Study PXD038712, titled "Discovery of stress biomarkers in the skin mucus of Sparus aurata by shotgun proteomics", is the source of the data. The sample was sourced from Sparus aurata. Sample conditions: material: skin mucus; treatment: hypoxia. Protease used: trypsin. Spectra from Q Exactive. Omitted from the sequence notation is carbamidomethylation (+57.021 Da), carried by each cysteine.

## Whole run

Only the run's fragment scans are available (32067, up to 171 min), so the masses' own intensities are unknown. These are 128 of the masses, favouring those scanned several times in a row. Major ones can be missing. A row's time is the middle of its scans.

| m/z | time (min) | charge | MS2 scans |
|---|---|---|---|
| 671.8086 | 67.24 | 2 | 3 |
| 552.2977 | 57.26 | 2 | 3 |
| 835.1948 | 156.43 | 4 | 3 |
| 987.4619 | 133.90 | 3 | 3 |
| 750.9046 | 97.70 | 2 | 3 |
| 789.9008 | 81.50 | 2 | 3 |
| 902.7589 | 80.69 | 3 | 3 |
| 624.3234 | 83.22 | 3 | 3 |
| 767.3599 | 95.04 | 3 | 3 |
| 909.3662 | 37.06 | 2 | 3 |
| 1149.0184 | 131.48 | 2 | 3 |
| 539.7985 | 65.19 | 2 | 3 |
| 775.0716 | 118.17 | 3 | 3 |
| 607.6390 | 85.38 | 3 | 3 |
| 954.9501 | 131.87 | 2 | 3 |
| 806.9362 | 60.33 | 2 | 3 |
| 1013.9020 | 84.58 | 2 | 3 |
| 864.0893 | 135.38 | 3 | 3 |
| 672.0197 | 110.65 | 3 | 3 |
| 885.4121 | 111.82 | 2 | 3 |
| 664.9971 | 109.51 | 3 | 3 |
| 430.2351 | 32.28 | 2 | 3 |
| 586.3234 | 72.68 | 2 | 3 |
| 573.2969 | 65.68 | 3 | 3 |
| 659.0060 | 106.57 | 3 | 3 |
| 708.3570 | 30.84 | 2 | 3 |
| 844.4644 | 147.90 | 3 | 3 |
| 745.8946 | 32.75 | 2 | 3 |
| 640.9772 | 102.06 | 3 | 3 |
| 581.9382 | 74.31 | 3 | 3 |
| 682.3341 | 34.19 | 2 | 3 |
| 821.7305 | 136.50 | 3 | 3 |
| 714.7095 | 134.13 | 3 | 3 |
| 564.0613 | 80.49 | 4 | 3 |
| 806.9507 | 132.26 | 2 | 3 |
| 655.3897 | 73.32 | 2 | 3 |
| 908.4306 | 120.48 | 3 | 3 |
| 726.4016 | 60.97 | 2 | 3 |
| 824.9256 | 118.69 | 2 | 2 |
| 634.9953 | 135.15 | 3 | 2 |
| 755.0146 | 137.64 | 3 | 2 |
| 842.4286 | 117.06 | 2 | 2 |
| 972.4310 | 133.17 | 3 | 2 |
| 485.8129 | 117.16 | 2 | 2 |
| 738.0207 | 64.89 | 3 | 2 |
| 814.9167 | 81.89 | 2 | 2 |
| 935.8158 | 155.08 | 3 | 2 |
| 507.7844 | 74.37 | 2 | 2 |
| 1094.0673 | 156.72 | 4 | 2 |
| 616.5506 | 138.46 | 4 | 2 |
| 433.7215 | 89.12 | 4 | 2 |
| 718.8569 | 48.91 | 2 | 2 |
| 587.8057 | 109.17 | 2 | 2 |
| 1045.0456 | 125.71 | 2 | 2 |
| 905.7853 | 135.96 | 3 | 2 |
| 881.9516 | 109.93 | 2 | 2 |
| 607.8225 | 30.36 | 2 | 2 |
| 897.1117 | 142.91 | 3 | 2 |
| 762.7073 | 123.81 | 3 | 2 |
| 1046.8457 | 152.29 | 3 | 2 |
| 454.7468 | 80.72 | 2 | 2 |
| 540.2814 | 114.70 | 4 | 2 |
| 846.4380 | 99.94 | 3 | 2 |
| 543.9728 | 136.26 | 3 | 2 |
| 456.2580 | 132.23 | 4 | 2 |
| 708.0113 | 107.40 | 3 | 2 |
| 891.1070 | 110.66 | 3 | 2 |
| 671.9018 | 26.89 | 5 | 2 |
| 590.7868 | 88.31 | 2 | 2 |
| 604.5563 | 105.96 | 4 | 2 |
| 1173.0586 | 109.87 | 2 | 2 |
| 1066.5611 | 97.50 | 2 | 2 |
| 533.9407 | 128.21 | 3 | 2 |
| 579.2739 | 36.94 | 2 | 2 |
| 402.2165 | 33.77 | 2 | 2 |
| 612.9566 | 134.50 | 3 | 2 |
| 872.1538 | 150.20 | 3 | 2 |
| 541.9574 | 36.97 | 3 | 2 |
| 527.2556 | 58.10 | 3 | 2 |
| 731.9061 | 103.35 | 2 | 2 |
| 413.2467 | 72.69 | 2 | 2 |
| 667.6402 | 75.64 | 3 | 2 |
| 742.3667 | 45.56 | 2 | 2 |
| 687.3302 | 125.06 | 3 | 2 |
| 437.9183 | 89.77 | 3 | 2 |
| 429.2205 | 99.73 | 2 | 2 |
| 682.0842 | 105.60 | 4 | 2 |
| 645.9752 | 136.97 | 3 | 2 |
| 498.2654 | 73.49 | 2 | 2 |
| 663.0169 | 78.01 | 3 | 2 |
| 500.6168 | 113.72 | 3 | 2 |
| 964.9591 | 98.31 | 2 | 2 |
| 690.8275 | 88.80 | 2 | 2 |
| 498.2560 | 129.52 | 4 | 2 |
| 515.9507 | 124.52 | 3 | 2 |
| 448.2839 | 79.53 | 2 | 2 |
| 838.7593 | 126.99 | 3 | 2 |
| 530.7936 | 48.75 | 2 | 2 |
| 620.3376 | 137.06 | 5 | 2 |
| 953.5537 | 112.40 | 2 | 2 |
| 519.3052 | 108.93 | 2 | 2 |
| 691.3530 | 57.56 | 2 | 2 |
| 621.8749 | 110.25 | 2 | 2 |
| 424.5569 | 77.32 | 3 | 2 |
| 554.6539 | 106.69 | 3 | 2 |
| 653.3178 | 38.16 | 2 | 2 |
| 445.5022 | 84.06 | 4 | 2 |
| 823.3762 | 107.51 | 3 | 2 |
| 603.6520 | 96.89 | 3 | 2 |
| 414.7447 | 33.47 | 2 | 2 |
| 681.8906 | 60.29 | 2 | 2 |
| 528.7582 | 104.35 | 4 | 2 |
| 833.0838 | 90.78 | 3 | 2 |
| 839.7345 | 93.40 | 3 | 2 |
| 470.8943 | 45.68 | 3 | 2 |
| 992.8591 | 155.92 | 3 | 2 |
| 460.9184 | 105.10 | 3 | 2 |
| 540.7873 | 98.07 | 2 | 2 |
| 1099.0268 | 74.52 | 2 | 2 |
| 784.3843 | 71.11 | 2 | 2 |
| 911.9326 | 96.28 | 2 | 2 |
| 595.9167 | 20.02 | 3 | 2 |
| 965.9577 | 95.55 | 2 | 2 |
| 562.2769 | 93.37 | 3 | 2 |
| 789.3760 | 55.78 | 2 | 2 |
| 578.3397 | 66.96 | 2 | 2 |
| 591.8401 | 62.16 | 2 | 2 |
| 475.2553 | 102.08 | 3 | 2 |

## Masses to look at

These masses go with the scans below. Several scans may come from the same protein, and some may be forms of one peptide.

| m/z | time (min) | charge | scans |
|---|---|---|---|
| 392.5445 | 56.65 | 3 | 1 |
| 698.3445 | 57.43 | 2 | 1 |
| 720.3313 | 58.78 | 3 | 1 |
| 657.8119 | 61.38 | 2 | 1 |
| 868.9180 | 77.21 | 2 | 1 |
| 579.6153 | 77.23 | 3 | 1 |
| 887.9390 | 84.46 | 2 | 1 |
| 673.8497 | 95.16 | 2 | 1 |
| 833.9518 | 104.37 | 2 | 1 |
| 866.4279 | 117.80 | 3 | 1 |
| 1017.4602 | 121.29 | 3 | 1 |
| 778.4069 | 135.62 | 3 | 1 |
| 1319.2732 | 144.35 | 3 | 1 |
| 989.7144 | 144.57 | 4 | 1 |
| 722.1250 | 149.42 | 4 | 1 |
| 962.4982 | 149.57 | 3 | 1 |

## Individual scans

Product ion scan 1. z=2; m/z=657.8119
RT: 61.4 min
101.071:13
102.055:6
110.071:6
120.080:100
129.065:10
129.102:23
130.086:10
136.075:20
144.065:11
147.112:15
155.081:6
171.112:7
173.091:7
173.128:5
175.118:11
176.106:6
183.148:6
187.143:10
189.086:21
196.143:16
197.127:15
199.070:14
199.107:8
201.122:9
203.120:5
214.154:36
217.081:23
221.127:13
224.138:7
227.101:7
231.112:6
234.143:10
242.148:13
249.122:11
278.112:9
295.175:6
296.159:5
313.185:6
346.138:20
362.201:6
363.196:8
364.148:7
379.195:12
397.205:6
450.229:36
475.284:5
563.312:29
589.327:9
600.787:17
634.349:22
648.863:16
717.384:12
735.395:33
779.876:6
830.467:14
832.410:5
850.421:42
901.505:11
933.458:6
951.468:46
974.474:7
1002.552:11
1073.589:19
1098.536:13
Ranked matches:
#1 DTFTDTAISSTR 99%
From: Ataxin-2-like protein (LOC115571262, A0A671YLL6)
Fragment annotation:
101.071:13 = n/a
102.055:6 = n/a
110.071:6 = n/a
120.080:100 = Imm-F
129.065:10 = n/a
129.102:23 = n/a
130.086:10 = n/a
136.075:20 = n/a
144.065:11 = n/a
147.112:15 = n/a
155.081:6 = internal TA-H2O
171.112:7 = n/a
173.091:7 = internal TA
173.128:5 = internal IS-CO
175.118:11 = y1
176.106:6 = n/a
183.148:6 = n/a
187.143:10 = n/a
189.086:21 = a2
196.143:16 = n/a
197.127:15 = n/a
199.070:14 = b2-H2O
199.107:8 = n/a
201.122:9 = internal IS
203.120:5 = n/a
214.154:36 = n/a
217.081:23 = b2
221.127:13 = internal TF-CO
224.138:7 = n/a
227.101:7 = n/a
231.112:6 = internal TF-H2O
234.143:10 = n/a
242.148:13 = n/a
249.122:11 = internal TF
278.112:9 = n/a
295.175:6 = n/a
296.159:5 = n/a
313.185:6 = n/a
346.138:20 = b3-H2O
362.201:6 = n/a
363.196:8 = y3
364.148:7 = b3
379.195:12 = n/a
397.205:6 = n/a
450.229:36 = y4
475.284:5 = n/a
563.312:29 = y5
589.327:9 = n/a
600.787:17 = n/a
634.349:22 = y6
648.863:16 = n/a
717.384:12 = y7-H2O
735.395:33 = y7
779.876:6 = n/a
830.467:14 = n/a
832.410:5 = y8-H2O
850.421:42 = y8
901.505:11 = n/a
933.458:6 = y9-H2O
951.468:46 = y9
974.474:7 = n/a
1002.552:11 = n/a
1073.589:19 = n/a
1098.536:13 = y10
Likely also present: QIATALQNLQSK, 2+, precursor 657.87. Ions: y1 147.112, y2 234.143, b2 242.148, b3 313.185, y3 362.201, y4 475.284, y5 589.327, y7 830.467, y8 901.505, y9 1002.552, y10 1073.589

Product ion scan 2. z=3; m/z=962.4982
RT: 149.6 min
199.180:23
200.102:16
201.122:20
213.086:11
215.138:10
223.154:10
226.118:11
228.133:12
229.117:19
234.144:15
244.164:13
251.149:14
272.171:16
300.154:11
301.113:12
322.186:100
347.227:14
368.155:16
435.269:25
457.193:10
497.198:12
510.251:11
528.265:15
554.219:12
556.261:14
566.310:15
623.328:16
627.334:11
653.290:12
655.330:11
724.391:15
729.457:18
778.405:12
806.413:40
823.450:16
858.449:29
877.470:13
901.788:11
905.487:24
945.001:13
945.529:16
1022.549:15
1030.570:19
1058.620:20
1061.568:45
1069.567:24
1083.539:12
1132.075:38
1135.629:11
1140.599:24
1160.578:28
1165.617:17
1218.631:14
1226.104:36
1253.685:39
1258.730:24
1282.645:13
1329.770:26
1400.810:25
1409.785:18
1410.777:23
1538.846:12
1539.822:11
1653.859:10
Ranked matches:
#1 IAHIMGPPDQCQHAASIITDLLQSIR 90%
From: KH-type splicing regulatory protein (KHSRP, A0A671TIZ9)
Fragment annotation:
199.180:23 = n/a
200.102:16 = n/a
201.122:20 = n/a
213.086:11 = n/a
215.138:10 = n/a
223.154:10 = n/a
226.118:11 = n/a
228.133:12 = n/a
229.117:19 = n/a
234.144:15 = n/a
244.164:13 = n/a
251.149:14 = n/a
272.171:16 = n/a
300.154:11 = n/a
301.113:12 = n/a
322.186:100 = b3
347.227:14 = n/a
368.155:16 = n/a
435.269:25 = b4
457.193:10 = n/a
497.198:12 = n/a
510.251:11 = n/a
528.265:15 = n/a
554.219:12 = n/a
556.261:14 = n/a
566.310:15 = b5
623.328:16 = b6
627.334:11 = n/a
653.290:12 = n/a
655.330:11 = n/a
724.391:15 = n/a
729.457:18 = y6
778.405:12 = n/a
806.413:40 = n/a
823.450:16 = n/a
858.449:29 = n/a
877.470:13 = n/a
901.788:11 = n/a
905.487:24 = n/a
945.001:13 = n/a
945.529:16 = y8
1022.549:15 = n/a
1030.570:19 = n/a
1058.620:20 = y9
1061.568:45 = n/a
1069.567:24 = n/a
1083.539:12 = y19(2+)
1132.075:38 = y20(2+)
1135.629:11 = n/a
1140.599:24 = n/a
1160.578:28 = y21(2+)
1165.617:17 = n/a
1218.631:14 = n/a
1226.104:36 = y22(2+)
1253.685:39 = n/a
1258.730:24 = y11
1282.645:13 = y23(2+)
1329.770:26 = y12
1400.810:25 = y13
1409.785:18 = n/a
1410.777:23 = n/a
1538.846:12 = n/a
1539.822:11 = n/a
1653.859:10 = n/a

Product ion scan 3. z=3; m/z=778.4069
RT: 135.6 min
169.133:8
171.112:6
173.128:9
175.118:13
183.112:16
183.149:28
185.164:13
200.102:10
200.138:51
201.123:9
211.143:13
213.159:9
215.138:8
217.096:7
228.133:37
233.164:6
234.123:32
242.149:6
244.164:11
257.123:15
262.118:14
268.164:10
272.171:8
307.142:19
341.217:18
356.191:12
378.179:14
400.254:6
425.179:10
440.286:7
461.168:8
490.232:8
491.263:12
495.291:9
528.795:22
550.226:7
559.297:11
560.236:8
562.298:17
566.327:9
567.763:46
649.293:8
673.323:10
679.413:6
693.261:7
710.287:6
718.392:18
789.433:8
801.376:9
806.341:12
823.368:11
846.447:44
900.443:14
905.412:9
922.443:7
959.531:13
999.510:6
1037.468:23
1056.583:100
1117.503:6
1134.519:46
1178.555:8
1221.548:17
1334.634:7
Ranked matches:
#1 NFYGGNGIVGAQVPLGAGVALACK 99%
From: Pyruvate dehydrogenase E1 component subunit alpha (pdha1a, A0A671TQF2)
Fragment annotation:
169.133:8 = n/a
171.112:6 = n/a
173.128:9 = n/a
175.118:13 = n/a
183.112:16 = n/a
183.149:28 = n/a
185.164:13 = n/a
200.102:10 = n/a
200.138:51 = n/a
201.123:9 = n/a
211.143:13 = n/a
213.159:9 = n/a
215.138:8 = n/a
217.096:7 = n/a
228.133:37 = n/a
233.164:6 = n/a
234.123:32 = a2
242.149:6 = internal LGA
244.164:11 = n/a
257.123:15 = internal GAQ
262.118:14 = b2
268.164:10 = internal PLG
272.171:8 = n/a
307.142:19 = y2
341.217:18 = n/a
356.191:12 = internal VGAQ
378.179:14 = y3
400.254:6 = n/a
425.179:10 = b3
440.286:7 = n/a
461.168:8 = n/a
490.232:8 = n/a
491.263:12 = y4
495.291:9 = internal PLGAGV
528.795:22 = y11(2+)
550.226:7 = n/a
559.297:11 = n/a
560.236:8 = n/a
562.298:17 = y5
566.327:9 = n/a
567.763:46 = n/a
649.293:8 = n/a
673.323:10 = n/a
679.413:6 = n/a
693.261:7 = b7-NH3
710.287:6 = b7
718.392:18 = y7
789.433:8 = y8
801.376:9 = n/a
806.341:12 = b8-NH3
823.368:11 = b8
846.447:44 = y9
900.443:14 = n/a
905.412:9 = b9-NH3
922.443:7 = b9
959.531:13 = y10
999.510:6 = n/a
1037.468:23 = n/a
1056.583:100 = y11
1117.503:6 = n/a
1134.519:46 = n/a
1178.555:8 = b12
1221.548:17 = n/a
1334.634:7 = n/a
Likely also present: NIIVMDDVVISPPYQVENCK, 3+, precursor 778.39. Ions: b2 228.133, b3 341.217, b4 440.286, y4 550.226, y5 649.293, b7 801.376, b8 900.443, b9 999.510, y8 1037.468, y9 1134.519, y10 1221.548, y11 1334.634

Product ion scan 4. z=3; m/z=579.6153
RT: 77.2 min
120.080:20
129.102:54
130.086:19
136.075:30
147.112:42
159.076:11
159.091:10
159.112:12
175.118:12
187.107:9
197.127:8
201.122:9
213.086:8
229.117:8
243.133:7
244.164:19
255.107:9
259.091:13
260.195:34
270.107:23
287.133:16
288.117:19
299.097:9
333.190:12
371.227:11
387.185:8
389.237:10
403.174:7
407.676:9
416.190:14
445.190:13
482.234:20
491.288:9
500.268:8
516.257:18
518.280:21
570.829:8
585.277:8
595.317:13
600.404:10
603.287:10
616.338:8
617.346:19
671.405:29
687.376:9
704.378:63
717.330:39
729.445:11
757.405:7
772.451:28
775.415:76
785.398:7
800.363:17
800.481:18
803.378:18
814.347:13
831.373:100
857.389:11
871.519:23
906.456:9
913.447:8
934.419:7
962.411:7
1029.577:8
Ranked matches:
#1 DRMLSNNMASVEELK 99%
From: Pyruvate dehydrogenase E1 component subunit alpha (pdha1a, A0A671TQF2)
Fragment annotation:
120.080:20 = n/a
129.102:54 = y1-H2O
130.086:19 = y1-NH3
136.075:30 = n/a
147.112:42 = y1
159.076:11 = n/a
159.091:10 = n/a
159.112:12 = internal SV-CO
175.118:12 = n/a
187.107:9 = internal SV
197.127:8 = n/a
201.122:9 = internal LS
213.086:8 = n/a
229.117:8 = internal VE
243.133:7 = internal EL
244.164:19 = n/a
255.107:9 = b2-NH3
259.091:13 = internal EE
260.195:34 = y2
270.107:23 = n/a
287.133:16 = n/a
288.117:19 = n/a
299.097:9 = n/a
333.190:12 = n/a
371.227:11 = y3-H2O
387.185:8 = internal ASVE
389.237:10 = y3
403.174:7 = b3
407.676:9 = b7-NH3(2+)
416.190:14 = b7(2+)
445.190:13 = internal SVEE
482.234:20 = n/a
491.288:9 = n/a
500.268:8 = y4-H2O
516.257:18 = b4
518.280:21 = y4
570.829:8 = n/a
585.277:8 = b5-H2O
595.317:13 = n/a
600.404:10 = n/a
603.287:10 = b5
616.338:8 = n/a
617.346:19 = y5
671.405:29 = n/a
687.376:9 = n/a
704.378:63 = y6
717.330:39 = b6
729.445:11 = n/a
757.405:7 = y7-H2O
772.451:28 = n/a
775.415:76 = y7
785.398:7 = n/a
800.363:17 = n/a
800.481:18 = n/a
803.378:18 = a7
814.347:13 = b7-NH3
831.373:100 = b7
857.389:11 = n/a
871.519:23 = n/a
906.456:9 = y8
913.447:8 = n/a
934.419:7 = a8
962.411:7 = b8
1029.577:8 = n/a
Likely also present: TGQAAELGGLLK, 2+, precursor 579.33. Ions: b2 159.076, b3 287.133, y6 600.404, y7 729.445, y8 800.481, y9 871.519

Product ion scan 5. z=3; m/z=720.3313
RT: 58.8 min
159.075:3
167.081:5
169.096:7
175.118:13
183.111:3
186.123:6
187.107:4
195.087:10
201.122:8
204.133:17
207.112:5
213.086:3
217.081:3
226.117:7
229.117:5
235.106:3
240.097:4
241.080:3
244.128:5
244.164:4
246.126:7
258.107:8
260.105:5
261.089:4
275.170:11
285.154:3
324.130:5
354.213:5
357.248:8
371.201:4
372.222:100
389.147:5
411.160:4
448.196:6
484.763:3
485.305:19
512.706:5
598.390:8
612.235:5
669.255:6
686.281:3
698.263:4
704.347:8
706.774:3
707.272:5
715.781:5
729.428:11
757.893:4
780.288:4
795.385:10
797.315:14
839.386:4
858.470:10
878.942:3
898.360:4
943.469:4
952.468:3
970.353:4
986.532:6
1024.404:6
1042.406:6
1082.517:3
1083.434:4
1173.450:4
Ranked matches:
#1 GHESSNGQTGSMQEMIIPAGK 99%
From: KH-type splicing regulatory protein (KHSRP, A0A671TIZ9)
Fragment annotation:
159.075:3 = internal TG
167.081:5 = n/a
169.096:7 = internal PA
175.118:13 = n/a
183.111:3 = n/a
186.123:6 = y2-H2O
187.107:4 = y2-NH3
195.087:10 = b2
201.122:8 = n/a
204.133:17 = y2
207.112:5 = n/a
213.086:3 = n/a
217.081:3 = internal ES
226.117:7 = internal PAG
229.117:5 = n/a
235.106:3 = n/a
240.097:4 = internal QE-H2O
241.080:3 = n/a
244.128:5 = n/a
244.164:4 = n/a
246.126:7 = n/a
258.107:8 = internal QE
260.105:5 = internal MQ
261.089:4 = internal EM
275.170:11 = y3
285.154:3 = n/a
324.130:5 = b3
354.213:5 = y4-H2O
357.248:8 = n/a
371.201:4 = n/a
372.222:100 = y4
389.147:5 = internal MQE
411.160:4 = b4
448.196:6 = n/a
484.763:3 = y9-H2O(2+)
485.305:19 = y5
512.706:5 = b11-H2O(2+)
598.390:8 = y6
612.235:5 = b6
669.255:6 = b7
686.281:3 = n/a
698.263:4 = n/a
704.347:8 = n/a
706.774:3 = b14-H2O(2+)
707.272:5 = b14-NH3(2+)
715.781:5 = b14(2+)
729.428:11 = y7
757.893:4 = n/a
780.288:4 = b8-NH3
795.385:10 = n/a
797.315:14 = b8
839.386:4 = n/a
858.470:10 = y8
878.942:3 = n/a
898.360:4 = b9
943.469:4 = n/a
952.468:3 = n/a
970.353:4 = n/a
986.532:6 = y9
1024.404:6 = b11-H2O
1042.406:6 = b11
1082.517:3 = n/a
1083.434:4 = n/a
1173.450:4 = b12
Likely also present: DLEEDHACIPLK, 2+, precursor 720.35. Ions: b2 229.117, y3 357.248, b8 970.353, y9 1082.517, b9 1083.434

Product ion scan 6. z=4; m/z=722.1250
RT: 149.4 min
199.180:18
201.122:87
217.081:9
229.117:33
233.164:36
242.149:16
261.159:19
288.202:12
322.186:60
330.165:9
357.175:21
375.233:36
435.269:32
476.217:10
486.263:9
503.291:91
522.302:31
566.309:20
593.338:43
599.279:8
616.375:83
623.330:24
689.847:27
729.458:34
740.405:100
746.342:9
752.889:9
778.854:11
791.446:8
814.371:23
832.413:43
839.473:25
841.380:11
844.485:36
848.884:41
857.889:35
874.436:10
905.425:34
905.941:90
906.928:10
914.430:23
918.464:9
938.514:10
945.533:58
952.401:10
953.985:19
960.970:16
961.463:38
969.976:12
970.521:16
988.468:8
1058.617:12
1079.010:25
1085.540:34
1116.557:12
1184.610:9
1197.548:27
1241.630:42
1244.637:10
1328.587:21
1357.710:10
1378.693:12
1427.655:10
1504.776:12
Same neutral mass as scan 2, in a different charge state and at about the same time. Recurring here: that scan's b3, b4, b5, b6, y6, y8 and y9.
Ranked matches:
#1 IAHIMGPPDQCQHAASIITDLLQSIR 99%
From: KH-type splicing regulatory protein (KHSRP, A0A671TIZ9)
Fragment annotation:
199.180:18 = n/a
201.122:87 = internal SI
217.081:9 = internal TD
229.117:33 = internal DL
233.164:36 = n/a
242.149:16 = internal LQ
261.159:19 = n/a
288.202:12 = y2
322.186:60 = b3
330.165:9 = internal ITD
357.175:21 = n/a
375.233:36 = y3
435.269:32 = b4
476.217:10 = n/a
486.263:9 = y4-NH3
503.291:91 = y4
522.302:31 = n/a
566.309:20 = b5
593.338:43 = n/a
599.279:8 = n/a
616.375:83 = y5
623.330:24 = b6
689.847:27 = n/a
729.458:34 = y6
740.405:100 = n/a
746.342:9 = n/a
752.889:9 = n/a
778.854:11 = b14(2+)
791.446:8 = n/a
814.371:23 = b15(2+)
832.413:43 = n/a
839.473:25 = n/a
841.380:11 = n/a
844.485:36 = y7
848.884:41 = b16-H2O(2+)
857.889:35 = b16(2+)
874.436:10 = n/a
905.425:34 = b17-H2O(2+)
905.941:90 = n/a
906.928:10 = n/a
914.430:23 = b17(2+)
918.464:9 = n/a
938.514:10 = n/a
945.533:58 = y8
952.401:10 = n/a
953.985:19 = n/a
960.970:16 = n/a
961.463:38 = n/a
969.976:12 = n/a
970.521:16 = n/a
988.468:8 = n/a
1058.617:12 = y9
1079.010:25 = b20(2+)
1085.540:34 = n/a
1116.557:12 = n/a
1184.610:9 = n/a
1197.548:27 = n/a
1241.630:42 = n/a
1244.637:10 = n/a
1328.587:21 = n/a
1357.710:10 = n/a
1378.693:12 = n/a
1427.655:10 = n/a
1504.776:12 = n/a

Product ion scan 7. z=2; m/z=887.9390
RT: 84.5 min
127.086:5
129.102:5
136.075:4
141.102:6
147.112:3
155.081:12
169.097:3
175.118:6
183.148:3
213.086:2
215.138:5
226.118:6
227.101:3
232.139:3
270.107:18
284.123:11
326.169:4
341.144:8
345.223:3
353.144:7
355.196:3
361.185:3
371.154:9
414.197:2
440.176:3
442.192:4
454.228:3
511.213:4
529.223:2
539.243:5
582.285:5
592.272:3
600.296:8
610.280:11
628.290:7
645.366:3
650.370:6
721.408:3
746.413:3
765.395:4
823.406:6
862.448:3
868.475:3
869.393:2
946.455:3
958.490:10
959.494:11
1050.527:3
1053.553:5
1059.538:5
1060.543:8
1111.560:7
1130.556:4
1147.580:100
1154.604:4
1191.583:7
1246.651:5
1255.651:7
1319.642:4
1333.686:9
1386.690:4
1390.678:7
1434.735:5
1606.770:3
Ranked matches:
#1 APGDTSVPSTNLQNAFR 99%
From: FACT complex subunit (SUPT16H, A0A671XDS0)
Fragment annotation:
127.086:5 = internal PG-CO
129.102:5 = n/a
136.075:4 = n/a
141.102:6 = a2
147.112:3 = n/a
155.081:12 = internal PG
169.097:3 = b2
175.118:6 = y1
183.148:3 = n/a
213.086:2 = n/a
215.138:5 = n/a
226.118:6 = b3
227.101:3 = n/a
232.139:3 = n/a
270.107:18 = internal PGD
284.123:11 = n/a
326.169:4 = n/a
341.144:8 = b4
345.223:3 = n/a
353.144:7 = n/a
355.196:3 = n/a
361.185:3 = n/a
371.154:9 = internal PGDT
414.197:2 = a5
440.176:3 = n/a
442.192:4 = b5
454.228:3 = n/a
511.213:4 = b6-H2O
529.223:2 = b6
539.243:5 = n/a
582.285:5 = n/a
592.272:3 = n/a
600.296:8 = a7
610.280:11 = b7-H2O
628.290:7 = b7
645.366:3 = n/a
650.370:6 = n/a
721.408:3 = n/a
746.413:3 = n/a
765.395:4 = n/a
823.406:6 = n/a
862.448:3 = y7
868.475:3 = n/a
869.393:2 = n/a
946.455:3 = n/a
958.490:10 = n/a
959.494:11 = n/a
1050.527:3 = y9
1053.553:5 = n/a
1059.538:5 = n/a
1060.543:8 = n/a
1111.560:7 = n/a
1130.556:4 = y10-NH3
1147.580:100 = y10
1154.604:4 = n/a
1191.583:7 = n/a
1246.651:5 = y11
1255.651:7 = n/a
1319.642:4 = n/a
1333.686:9 = y12
1386.690:4 = n/a
1390.678:7 = n/a
1434.735:5 = y13
1606.770:3 = y15

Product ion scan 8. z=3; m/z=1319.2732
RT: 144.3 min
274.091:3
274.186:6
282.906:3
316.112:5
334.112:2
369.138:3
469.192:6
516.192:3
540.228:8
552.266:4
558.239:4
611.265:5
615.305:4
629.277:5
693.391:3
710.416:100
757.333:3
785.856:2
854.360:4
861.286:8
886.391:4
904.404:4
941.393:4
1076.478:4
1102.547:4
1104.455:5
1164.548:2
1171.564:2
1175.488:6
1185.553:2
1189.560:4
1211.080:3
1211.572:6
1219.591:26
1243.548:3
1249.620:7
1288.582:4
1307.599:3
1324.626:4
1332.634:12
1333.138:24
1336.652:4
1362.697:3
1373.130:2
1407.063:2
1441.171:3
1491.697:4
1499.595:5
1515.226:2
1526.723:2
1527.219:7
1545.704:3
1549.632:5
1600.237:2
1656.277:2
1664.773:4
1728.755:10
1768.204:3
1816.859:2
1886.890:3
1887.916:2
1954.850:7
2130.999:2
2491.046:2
Ranked matches:
#1 EIEDAAQFATTDPEPPLEDLCNHIFYNDPPLEVR 90%
From: Pyruvate dehydrogenase E1 component subunit alpha (pdha1a, A0A671TQF2)
Fragment annotation:
274.091:3 = n/a
274.186:6 = y2
282.906:3 = n/a
316.112:5 = internal EDA
334.112:2 = n/a
369.138:3 = n/a
469.192:6 = b4-H2O
516.192:3 = n/a
540.228:8 = b5-H2O
552.266:4 = internal PPLED
558.239:4 = b5
611.265:5 = b6-H2O
615.305:4 = n/a
629.277:5 = b6
693.391:3 = y6-NH3
710.416:100 = y6
757.333:3 = b7
785.856:2 = n/a
854.360:4 = n/a
861.286:8 = n/a
886.391:4 = b8-H2O
904.404:4 = b8
941.393:4 = n/a
1076.478:4 = b10
1102.547:4 = y9
1104.455:5 = n/a
1164.548:2 = n/a
1171.564:2 = n/a
1175.488:6 = n/a
1185.553:2 = n/a
1189.560:4 = n/a
1211.080:3 = y20-NH3(2+)
1211.572:6 = y20-NH3(2+)+i
1219.591:26 = y20(2+)
1243.548:3 = n/a
1249.620:7 = y10
1288.582:4 = n/a
1307.599:3 = n/a
1324.626:4 = n/a
1332.634:12 = y22(2+)
1333.138:24 = y22(2+)+i
1336.652:4 = n/a
1362.697:3 = y11
1373.130:2 = n/a
1407.063:2 = n/a
1441.171:3 = n/a
1491.697:4 = n/a
1499.595:5 = n/a
1515.226:2 = n/a
1526.723:2 = y26(2+)
1527.219:7 = y26(2+)+i
1545.704:3 = n/a
1549.632:5 = n/a
1600.237:2 = y27(2+)
1656.277:2 = n/a
1664.773:4 = n/a
1728.755:10 = n/a
1768.204:3 = n/a
1816.859:2 = n/a
1886.890:3 = y15
1887.916:2 = n/a
1954.850:7 = n/a
2130.999:2 = y17
2491.046:2 = n/a

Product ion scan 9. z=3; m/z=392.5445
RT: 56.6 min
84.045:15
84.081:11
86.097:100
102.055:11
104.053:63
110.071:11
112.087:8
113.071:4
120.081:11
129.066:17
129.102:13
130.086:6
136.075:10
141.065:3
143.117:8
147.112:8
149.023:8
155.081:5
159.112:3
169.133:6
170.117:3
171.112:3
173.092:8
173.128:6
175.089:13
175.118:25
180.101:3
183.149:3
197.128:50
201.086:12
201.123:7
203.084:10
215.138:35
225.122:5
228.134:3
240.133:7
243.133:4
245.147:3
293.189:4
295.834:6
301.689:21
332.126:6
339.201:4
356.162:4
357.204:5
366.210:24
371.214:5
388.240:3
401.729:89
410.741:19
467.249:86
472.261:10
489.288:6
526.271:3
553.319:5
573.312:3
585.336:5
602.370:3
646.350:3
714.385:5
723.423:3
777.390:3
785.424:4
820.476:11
Ranked matches:
#1 EIMAELTGRR 99%
From: Pyruvate dehydrogenase E1 component subunit alpha (pdha1a, A0A671TQF2)
Fragment annotation:
84.045:15 = Imm-E-H2O
84.081:11 = n/a
86.097:100 = Imm-L/I
102.055:11 = a1
104.053:63 = Imm-M
110.071:11 = n/a
112.087:8 = Imm-R-NH3
113.071:4 = n/a
120.081:11 = n/a
129.066:17 = n/a
129.102:13 = n/a
130.086:6 = n/a
136.075:10 = n/a
141.065:3 = n/a
143.117:8 = n/a
147.112:8 = n/a
149.023:8 = n/a
155.081:5 = n/a
159.112:3 = n/a
169.133:6 = n/a
170.117:3 = n/a
171.112:3 = n/a
173.092:8 = internal AE-CO
173.128:6 = n/a
175.089:13 = internal MA-CO
175.118:25 = y1
180.101:3 = n/a
183.149:3 = n/a
197.128:50 = n/a
201.086:12 = internal AE
201.123:7 = n/a
203.084:10 = internal MA
215.138:35 = a2
225.122:5 = b2-H2O
228.134:3 = n/a
240.133:7 = n/a
243.133:4 = b2
245.147:3 = y4(2+)
293.189:4 = n/a
295.834:6 = n/a
301.689:21 = y5(2+)
332.126:6 = internal MAE
339.201:4 = n/a
356.162:4 = b3-H2O
357.204:5 = y6-H2O(2+)
366.210:24 = y6(2+)
371.214:5 = y3-NH3
388.240:3 = y3
401.729:89 = y7(2+)
410.741:19 = n/a
467.249:86 = y8(2+)
472.261:10 = y4-NH3
489.288:6 = y4
526.271:3 = n/a
553.319:5 = n/a
573.312:3 = n/a
585.336:5 = n/a
602.370:3 = y5
646.350:3 = n/a
714.385:5 = y6-NH3
723.423:3 = n/a
777.390:3 = n/a
785.424:4 = y7-NH3
820.476:11 = n/a

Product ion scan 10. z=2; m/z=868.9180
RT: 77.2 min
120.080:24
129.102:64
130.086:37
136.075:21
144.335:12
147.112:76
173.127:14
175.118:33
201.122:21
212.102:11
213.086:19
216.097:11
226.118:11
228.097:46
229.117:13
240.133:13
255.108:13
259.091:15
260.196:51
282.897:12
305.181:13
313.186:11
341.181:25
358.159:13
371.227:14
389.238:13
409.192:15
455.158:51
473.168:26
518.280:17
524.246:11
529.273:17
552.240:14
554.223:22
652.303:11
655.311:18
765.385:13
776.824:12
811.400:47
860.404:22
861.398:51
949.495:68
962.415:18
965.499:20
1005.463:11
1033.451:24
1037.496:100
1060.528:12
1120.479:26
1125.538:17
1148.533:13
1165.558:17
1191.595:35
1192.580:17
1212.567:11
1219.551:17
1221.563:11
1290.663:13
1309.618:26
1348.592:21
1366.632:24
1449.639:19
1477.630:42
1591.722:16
Same neutral mass as scan 4, in a different charge state and at about the same time. The peaks in common include that scan's b8, y1, y2, y3 and y4.
Ranked matches:
#1 DRMLSNNMASVEELK 99%
From: Pyruvate dehydrogenase E1 component subunit alpha (pdha1a, A0A671TQF2)
Fragment annotation:
120.080:24 = n/a
129.102:64 = y1-H2O
130.086:37 = y1-NH3
136.075:21 = n/a
144.335:12 = n/a
147.112:76 = y1
173.127:14 = n/a
175.118:33 = n/a
201.122:21 = n/a
212.102:11 = n/a
213.086:19 = n/a
216.097:11 = n/a
226.118:11 = n/a
228.097:46 = n/a
229.117:13 = n/a
240.133:13 = n/a
255.108:13 = b2-NH3
259.091:15 = n/a
260.196:51 = y2
282.897:12 = n/a
305.181:13 = n/a
313.186:11 = n/a
341.181:25 = n/a
358.159:13 = internal VEE
371.227:14 = y3-H2O
389.238:13 = y3
409.192:15 = n/a
455.158:51 = n/a
473.168:26 = n/a
518.280:17 = y4
524.246:11 = n/a
529.273:17 = n/a
552.240:14 = n/a
554.223:22 = n/a
652.303:11 = n/a
655.311:18 = n/a
765.385:13 = n/a
776.824:12 = n/a
811.400:47 = y14(2+)
860.404:22 = prec-NH3(2+)
861.398:51 = n/a
949.495:68 = n/a
962.415:18 = b8
965.499:20 = n/a
1005.463:11 = n/a
1033.451:24 = b9
1037.496:100 = n/a
1060.528:12 = n/a
1120.479:26 = b10
1125.538:17 = n/a
1148.533:13 = n/a
1165.558:17 = n/a
1191.595:35 = n/a
1192.580:17 = n/a
1212.567:11 = n/a
1219.551:17 = b11
1221.563:11 = y11
1290.663:13 = n/a
1309.618:26 = n/a
1348.592:21 = b12
1366.632:24 = n/a
1449.639:19 = a13
1477.630:42 = b13
1591.722:16 = n/a

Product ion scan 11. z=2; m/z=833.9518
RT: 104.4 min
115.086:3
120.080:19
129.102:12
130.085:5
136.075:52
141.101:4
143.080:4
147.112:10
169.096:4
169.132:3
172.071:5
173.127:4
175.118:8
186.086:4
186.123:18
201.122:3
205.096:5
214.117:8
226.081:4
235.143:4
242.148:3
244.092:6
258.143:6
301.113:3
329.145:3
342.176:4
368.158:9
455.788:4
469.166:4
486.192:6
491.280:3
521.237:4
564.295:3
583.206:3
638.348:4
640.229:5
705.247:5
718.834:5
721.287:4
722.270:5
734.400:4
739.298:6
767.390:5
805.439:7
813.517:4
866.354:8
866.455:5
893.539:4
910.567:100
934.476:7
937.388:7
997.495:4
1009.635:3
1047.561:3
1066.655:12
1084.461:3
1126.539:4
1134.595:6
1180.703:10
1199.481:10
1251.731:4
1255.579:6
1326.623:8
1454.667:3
Ranked matches:
#1 GNENANGVPPITLLTR with an M+1 precursor 99%
From: FACT complex subunit (SUPT16H, A0A671XDS0)
Fragment annotation:
115.086:3 = n/a
120.080:19 = n/a
129.102:12 = n/a
130.085:5 = n/a
136.075:52 = n/a
141.101:4 = n/a
143.080:4 = n/a
147.112:10 = n/a
169.096:4 = n/a
169.132:3 = n/a
172.071:5 = b2
173.127:4 = n/a
175.118:8 = y1
186.086:4 = n/a
186.123:18 = n/a
201.122:3 = n/a
205.096:5 = n/a
214.117:8 = n/a
226.081:4 = n/a
235.143:4 = n/a
242.148:3 = n/a
244.092:6 = n/a
258.143:6 = n/a
301.113:3 = b3
329.145:3 = n/a
342.176:4 = internal ANGV
368.158:9 = n/a
455.788:4 = y8(2+)
469.166:4 = b5-NH3
486.192:6 = b5
491.280:3 = n/a
521.237:4 = n/a
564.295:3 = n/a
583.206:3 = b6-NH3
638.348:4 = n/a
640.229:5 = b7-NH3
705.247:5 = n/a
718.834:5 = n/a
721.287:4 = n/a
722.270:5 = n/a
734.400:4 = n/a
739.298:6 = b8-NH3
767.390:5 = n/a
805.439:7 = n/a
813.517:4 = y7
866.354:8 = n/a
866.455:5 = n/a
893.539:4 = y8-NH3
910.567:100 = y8
934.476:7 = n/a
937.388:7 = n/a
997.495:4 = n/a
1009.635:3 = y9
1047.561:3 = n/a
1066.655:12 = y10
1084.461:3 = n/a
1126.539:4 = n/a
1134.595:6 = n/a
1180.703:10 = y11
1199.481:10 = n/a
1251.731:4 = y12
1255.579:6 = n/a
1326.623:8 = n/a
1454.667:3 = n/a

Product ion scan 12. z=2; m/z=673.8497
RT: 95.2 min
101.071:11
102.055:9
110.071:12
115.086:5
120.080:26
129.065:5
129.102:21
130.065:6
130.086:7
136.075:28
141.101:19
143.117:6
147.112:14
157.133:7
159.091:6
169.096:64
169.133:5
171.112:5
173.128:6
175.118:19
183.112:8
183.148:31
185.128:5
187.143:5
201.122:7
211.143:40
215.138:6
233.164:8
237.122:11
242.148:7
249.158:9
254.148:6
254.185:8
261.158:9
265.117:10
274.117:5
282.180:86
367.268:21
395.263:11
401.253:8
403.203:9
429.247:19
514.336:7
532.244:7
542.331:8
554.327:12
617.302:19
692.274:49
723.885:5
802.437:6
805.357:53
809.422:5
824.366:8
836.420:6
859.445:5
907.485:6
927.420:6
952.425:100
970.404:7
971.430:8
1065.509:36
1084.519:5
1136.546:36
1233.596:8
Ranked matches:
#1 LPAIFICENNR 99%
From: Pyruvate dehydrogenase E1 component subunit alpha (pdha1a, A0A671TQF2)
Fragment annotation:
101.071:11 = n/a
102.055:9 = Imm-E
110.071:12 = n/a
115.086:5 = n/a
120.080:26 = Imm-F
129.065:5 = n/a
129.102:21 = n/a
130.065:6 = n/a
130.086:7 = n/a
136.075:28 = n/a
141.101:19 = internal PA-CO
143.117:6 = n/a
147.112:14 = n/a
157.133:7 = internal AI-CO
159.091:6 = n/a
169.096:64 = internal PA
169.133:5 = n/a
171.112:5 = n/a
173.128:6 = n/a
175.118:19 = y1
183.112:8 = n/a
183.148:31 = a2
185.128:5 = internal AI
187.143:5 = n/a
201.122:7 = n/a
211.143:40 = b2
215.138:6 = n/a
233.164:8 = internal IF-CO
237.122:11 = n/a
242.148:7 = n/a
249.158:9 = n/a
254.148:6 = n/a
254.185:8 = a3
261.158:9 = internal IF
265.117:10 = n/a
274.117:5 = n/a
282.180:86 = b3
367.268:21 = a4
395.263:11 = b4
401.253:8 = n/a
403.203:9 = y3
429.247:19 = internal PAIF
514.336:7 = a5
532.244:7 = y4
542.331:8 = b5
554.327:12 = n/a
617.302:19 = y10(2+)
692.274:49 = y5
723.885:5 = n/a
802.437:6 = n/a
805.357:53 = y6
809.422:5 = n/a
824.366:8 = n/a
836.420:6 = n/a
859.445:5 = n/a
907.485:6 = n/a
927.420:6 = n/a
952.425:100 = y7
970.404:7 = n/a
971.430:8 = n/a
1065.509:36 = y8
1084.519:5 = n/a
1136.546:36 = y9
1233.596:8 = y10

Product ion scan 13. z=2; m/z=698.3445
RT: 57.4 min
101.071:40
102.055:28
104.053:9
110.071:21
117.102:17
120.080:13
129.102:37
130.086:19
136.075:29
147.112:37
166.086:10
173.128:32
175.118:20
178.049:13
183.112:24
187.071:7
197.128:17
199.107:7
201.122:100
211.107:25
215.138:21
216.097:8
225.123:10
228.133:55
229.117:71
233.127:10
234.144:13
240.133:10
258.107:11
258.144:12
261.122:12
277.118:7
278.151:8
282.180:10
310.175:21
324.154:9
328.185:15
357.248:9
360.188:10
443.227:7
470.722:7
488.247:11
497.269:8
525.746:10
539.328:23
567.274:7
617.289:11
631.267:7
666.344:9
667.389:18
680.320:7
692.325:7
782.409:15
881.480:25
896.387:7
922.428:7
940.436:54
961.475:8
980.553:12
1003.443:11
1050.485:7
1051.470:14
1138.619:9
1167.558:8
Ranked matches:
#1 TKPEPPEETDPR 90%
From: Transient receptor potential cation channel, subfamily M, member 1a (TRPM1, A0A671VDY8)
Fragment annotation:
101.071:40 = n/a
102.055:28 = Imm-E
104.053:9 = n/a
110.071:21 = n/a
117.102:17 = n/a
120.080:13 = n/a
129.102:37 = n/a
130.086:19 = n/a
136.075:29 = n/a
147.112:37 = n/a
166.086:10 = n/a
173.128:32 = n/a
175.118:20 = y1
178.049:13 = n/a
183.112:24 = n/a
187.071:7 = n/a
197.128:17 = n/a
199.107:7 = n/a
201.122:100 = n/a
211.107:25 = n/a
215.138:21 = n/a
216.097:8 = n/a
225.123:10 = n/a
228.133:55 = n/a
229.117:71 = n/a
233.127:10 = n/a
234.144:13 = n/a
240.133:10 = n/a
258.107:11 = n/a
258.144:12 = n/a
261.122:12 = n/a
277.118:7 = n/a
278.151:8 = n/a
282.180:10 = n/a
310.175:21 = b3-NH3
324.154:9 = n/a
328.185:15 = n/a
357.248:9 = n/a
360.188:10 = n/a
443.227:7 = n/a
470.722:7 = y8(2+)
488.247:11 = y4
497.269:8 = n/a
525.746:10 = n/a
539.328:23 = n/a
567.274:7 = n/a
617.289:11 = y5
631.267:7 = n/a
666.344:9 = n/a
667.389:18 = n/a
680.320:7 = n/a
692.325:7 = n/a
782.409:15 = n/a
881.480:25 = n/a
896.387:7 = n/a
922.428:7 = y8-H2O
940.436:54 = y8
961.475:8 = n/a
980.553:12 = n/a
1003.443:11 = n/a
1050.485:7 = n/a
1051.470:14 = y9-H2O
1138.619:9 = n/a
1167.558:8 = n/a
Likely also present: GSLGTVVDQPAPVR, 2+, precursor 698.38. Ions: b3 258.144, y5 539.328, y6 667.389, y7 782.409, y8 881.480, y9 980.553, y11 1138.619

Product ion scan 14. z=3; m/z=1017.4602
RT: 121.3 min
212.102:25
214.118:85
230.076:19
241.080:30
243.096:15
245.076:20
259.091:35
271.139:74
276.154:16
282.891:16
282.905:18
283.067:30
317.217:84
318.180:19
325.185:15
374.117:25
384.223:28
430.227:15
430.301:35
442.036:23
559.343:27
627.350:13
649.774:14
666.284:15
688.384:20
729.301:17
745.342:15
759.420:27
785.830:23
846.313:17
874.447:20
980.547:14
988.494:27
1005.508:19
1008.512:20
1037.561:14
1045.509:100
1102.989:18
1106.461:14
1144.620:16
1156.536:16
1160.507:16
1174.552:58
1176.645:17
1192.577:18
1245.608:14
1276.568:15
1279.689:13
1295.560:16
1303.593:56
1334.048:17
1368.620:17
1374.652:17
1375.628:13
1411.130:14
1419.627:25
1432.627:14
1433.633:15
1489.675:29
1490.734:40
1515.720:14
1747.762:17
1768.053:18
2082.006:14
Ranked matches:
#1 NVGIFLKNDDEEDEEEEGNDAEELLGK 99%
From: FACT complex subunit (SUPT16H, A0A671XDS0)
Fragment annotation:
212.102:25 = n/a
214.118:85 = b2
230.076:19 = internal ND
241.080:30 = internal EE-H2O
243.096:15 = n/a
245.076:20 = internal DE
259.091:35 = internal EE
271.139:74 = b3
276.154:16 = n/a
282.891:16 = n/a
282.905:18 = n/a
283.067:30 = n/a
317.217:84 = y3
318.180:19 = internal GIF
325.185:15 = n/a
374.117:25 = internal DEE
384.223:28 = b4
430.227:15 = n/a
430.301:35 = y4
442.036:23 = n/a
559.343:27 = y5
627.350:13 = b6-NH3
649.774:14 = n/a
666.284:15 = n/a
688.384:20 = y6
729.301:17 = n/a
745.342:15 = b13(2+)
759.420:27 = y7
785.830:23 = n/a
846.313:17 = n/a
874.447:20 = y8
980.547:14 = n/a
988.494:27 = y9
1005.508:19 = n/a
1008.512:20 = n/a
1037.561:14 = n/a
1045.509:100 = y10
1102.989:18 = n/a
1106.461:14 = n/a
1144.620:16 = n/a
1156.536:16 = y11-H2O
1160.507:16 = n/a
1174.552:58 = y11
1176.645:17 = n/a
1192.577:18 = n/a
1245.608:14 = b11
1276.568:15 = n/a
1279.689:13 = n/a
1295.560:16 = n/a
1303.593:56 = y12
1334.048:17 = n/a
1368.620:17 = n/a
1374.652:17 = b12
1375.628:13 = n/a
1411.130:14 = n/a
1419.627:25 = n/a
1432.627:14 = y13
1433.633:15 = y13+i
1489.675:29 = b13
1490.734:40 = n/a
1515.720:14 = n/a
1747.762:17 = b15
1768.053:18 = n/a
2082.006:14 = n/a

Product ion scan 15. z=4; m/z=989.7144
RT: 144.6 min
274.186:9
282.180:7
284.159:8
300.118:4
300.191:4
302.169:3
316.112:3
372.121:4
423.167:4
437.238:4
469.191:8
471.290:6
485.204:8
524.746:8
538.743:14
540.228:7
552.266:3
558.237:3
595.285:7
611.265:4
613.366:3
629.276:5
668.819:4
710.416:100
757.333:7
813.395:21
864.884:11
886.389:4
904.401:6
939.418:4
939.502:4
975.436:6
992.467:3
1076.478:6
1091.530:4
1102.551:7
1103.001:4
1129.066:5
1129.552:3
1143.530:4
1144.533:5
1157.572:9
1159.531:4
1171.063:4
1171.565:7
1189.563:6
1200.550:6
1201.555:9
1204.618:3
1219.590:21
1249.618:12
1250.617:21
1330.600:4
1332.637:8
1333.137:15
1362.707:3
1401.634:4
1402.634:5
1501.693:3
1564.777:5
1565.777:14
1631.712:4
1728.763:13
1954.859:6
Same neutral mass as scan 8, in a different charge state and at about the same time. Shared peaks include that scan's b10, y2, y6, y9, y10, y11, y20(2+) and y22(2+).
Ranked matches:
#1 EIEDAAQFATTDPEPPLEDLCNHIFYNDPPLEVR 99%
From: Pyruvate dehydrogenase E1 component subunit alpha (pdha1a, A0A671TQF2)
Fragment annotation:
274.186:9 = y2
282.180:7 = n/a
284.159:8 = n/a
300.118:4 = n/a
300.191:4 = n/a
302.169:3 = n/a
316.112:3 = internal EDA
372.121:4 = n/a
423.167:4 = n/a
437.238:4 = internal EPPL
469.191:8 = b4-H2O
471.290:6 = n/a
485.204:8 = n/a
524.746:8 = n/a
538.743:14 = n/a
540.228:7 = b5-H2O
552.266:3 = internal PPLED
558.237:3 = b5
595.285:7 = n/a
611.265:4 = b6-H2O
613.366:3 = y5
629.276:5 = b6
668.819:4 = n/a
710.416:100 = y6
757.333:7 = b7
813.395:21 = y20(3+)
864.884:11 = n/a
886.389:4 = b8-H2O
904.401:6 = b8
939.418:4 = n/a
939.502:4 = n/a
975.436:6 = b9
992.467:3 = y16-H2O(2+)
1076.478:6 = b10
1091.530:4 = n/a
1102.551:7 = y9
1103.001:4 = n/a
1129.066:5 = n/a
1129.552:3 = n/a
1143.530:4 = n/a
1144.533:5 = n/a
1157.572:9 = n/a
1159.531:4 = b11-H2O
1171.063:4 = y19(2+)
1171.565:7 = y19(2+)+i
1189.563:6 = n/a
1200.550:6 = n/a
1201.555:9 = n/a
1204.618:3 = n/a
1219.590:21 = y20(2+)
1249.618:12 = y10
1250.617:21 = n/a
1330.600:4 = n/a
1332.637:8 = y22(2+)
1333.137:15 = y22(2+)+i
1362.707:3 = y11
1401.634:4 = n/a
1402.634:5 = n/a
1501.693:3 = n/a
1564.777:5 = n/a
1565.777:14 = n/a
1631.712:4 = n/a
1728.763:13 = n/a
1954.859:6 = n/a

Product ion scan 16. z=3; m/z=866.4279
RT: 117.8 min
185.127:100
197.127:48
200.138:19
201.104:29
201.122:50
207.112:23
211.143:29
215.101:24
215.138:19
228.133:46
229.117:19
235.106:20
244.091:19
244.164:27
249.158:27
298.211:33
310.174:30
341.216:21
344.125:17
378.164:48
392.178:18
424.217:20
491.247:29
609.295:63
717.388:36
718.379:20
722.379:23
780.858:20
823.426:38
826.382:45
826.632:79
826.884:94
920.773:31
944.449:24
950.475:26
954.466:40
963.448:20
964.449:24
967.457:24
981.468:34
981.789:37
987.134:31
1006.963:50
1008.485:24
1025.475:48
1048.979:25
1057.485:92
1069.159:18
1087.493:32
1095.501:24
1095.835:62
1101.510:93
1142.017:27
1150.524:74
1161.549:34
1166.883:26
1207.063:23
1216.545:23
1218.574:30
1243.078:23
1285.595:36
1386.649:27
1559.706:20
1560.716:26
Ranked matches:
#1 IAIWTSNCQNRDAIMTIGQNYK 99%
From: Eukaryotic translation initiation factor 4E family member 1c (eif4e1c, A0A671YPX2)
Fragment annotation:
185.127:100 = b2
197.127:48 = n/a
200.138:19 = n/a
201.104:29 = n/a
201.122:50 = n/a
207.112:23 = n/a
211.143:29 = n/a
215.101:24 = n/a
215.138:19 = n/a
228.133:46 = n/a
229.117:19 = n/a
235.106:20 = n/a
244.091:19 = n/a
244.164:27 = n/a
249.158:27 = n/a
298.211:33 = b3
310.174:30 = y2
341.216:21 = n/a
344.125:17 = n/a
378.164:48 = n/a
392.178:18 = n/a
424.217:20 = y3
491.247:29 = n/a
609.295:63 = y5
717.388:36 = n/a
718.379:20 = n/a
722.379:23 = y6
780.858:20 = n/a
823.426:38 = y7
826.382:45 = n/a
826.632:79 = n/a
826.884:94 = n/a
920.773:31 = n/a
944.449:24 = n/a
950.475:26 = n/a
954.466:40 = y8
963.448:20 = y16(2+)
964.449:24 = n/a
967.457:24 = n/a
981.468:34 = n/a
981.789:37 = n/a
987.134:31 = n/a
1006.963:50 = y17(2+)
1008.485:24 = n/a
1025.475:48 = n/a
1048.979:25 = y18-NH3(2+)
1057.485:92 = y18(2+)
1069.159:18 = n/a
1087.493:32 = n/a
1095.501:24 = n/a
1095.835:62 = n/a
1101.510:93 = n/a
1142.017:27 = y19-NH3(2+)
1150.524:74 = y19(2+)
1161.549:34 = n/a
1166.883:26 = n/a
1207.063:23 = y20(2+)
1216.545:23 = n/a
1218.574:30 = n/a
1243.078:23 = n/a
1285.595:36 = n/a
1386.649:27 = n/a
1559.706:20 = n/a
1560.716:26 = n/a

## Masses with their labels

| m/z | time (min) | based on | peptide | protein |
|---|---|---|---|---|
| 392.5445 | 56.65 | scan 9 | EIMAELTGRR | pdha1a |
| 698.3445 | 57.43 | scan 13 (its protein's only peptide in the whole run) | TKPEPPEETDPR | TRPM1 (rests on one peptide) |
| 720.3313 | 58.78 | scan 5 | GHESSNGQTGSMQEMIIPAGK | KHSRP |
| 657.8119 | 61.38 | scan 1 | DTFTDTAISSTR | Ataxin-2-like protein (A0A671YLL6) |
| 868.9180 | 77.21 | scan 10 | DRMLSNNMASVEELK | pdha1a |
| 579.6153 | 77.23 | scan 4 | DRMLSNNMASVEELK | pdha1a |
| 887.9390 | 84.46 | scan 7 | APGDTSVPSTNLQNAFR | SUPT16H |
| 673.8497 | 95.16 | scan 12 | LPAIFICENNR | pdha1a |
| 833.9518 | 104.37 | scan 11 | GNENANGVPPITLLTR with an M+1 precursor | SUPT16H |
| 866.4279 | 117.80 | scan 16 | IAIWTSNCQNRDAIMTIGQNYK | eif4e1c |
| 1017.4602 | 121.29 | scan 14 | NVGIFLKNDDEEDEEEEGNDAEELLGK | SUPT16H |
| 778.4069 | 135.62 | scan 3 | NFYGGNGIVGAQVPLGAGVALACK | pdha1a |
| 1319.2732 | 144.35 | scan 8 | EIEDAAQFATTDPEPPLEDLCNHIFYNDPPLEVR | pdha1a |
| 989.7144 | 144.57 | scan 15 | EIEDAAQFATTDPEPPLEDLCNHIFYNDPPLEVR | pdha1a |
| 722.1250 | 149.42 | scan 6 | IAHIMGPPDQCQHAASIITDLLQSIR | KHSRP |
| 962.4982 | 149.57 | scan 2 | IAHIMGPPDQCQHAASIITDLLQSIR | KHSRP |

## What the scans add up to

- Scans 2, 5 and 6: 2 peptides of KH-type splicing regulatory protein (KHSRP, A0A671TIZ9). These scans cover residues 141-161 and 283-308 of its 448 residues.
- Scans 3, 4, 8, 9, 10, 12 and 15: 5 peptides of Pyruvate dehydrogenase E1 component subunit alpha (pdha1a, A0A671TQF2). These scans cover residues 146-155, 172-195, 229-239, 335-349 and 358-391 of its 403 residues.
- Scans 7, 11 and 14: 3 peptides of FACT complex subunit (SUPT16H, A0A671XDS0). These scans cover residues 93-108, 427-453 and 608-624 of its 1049 residues.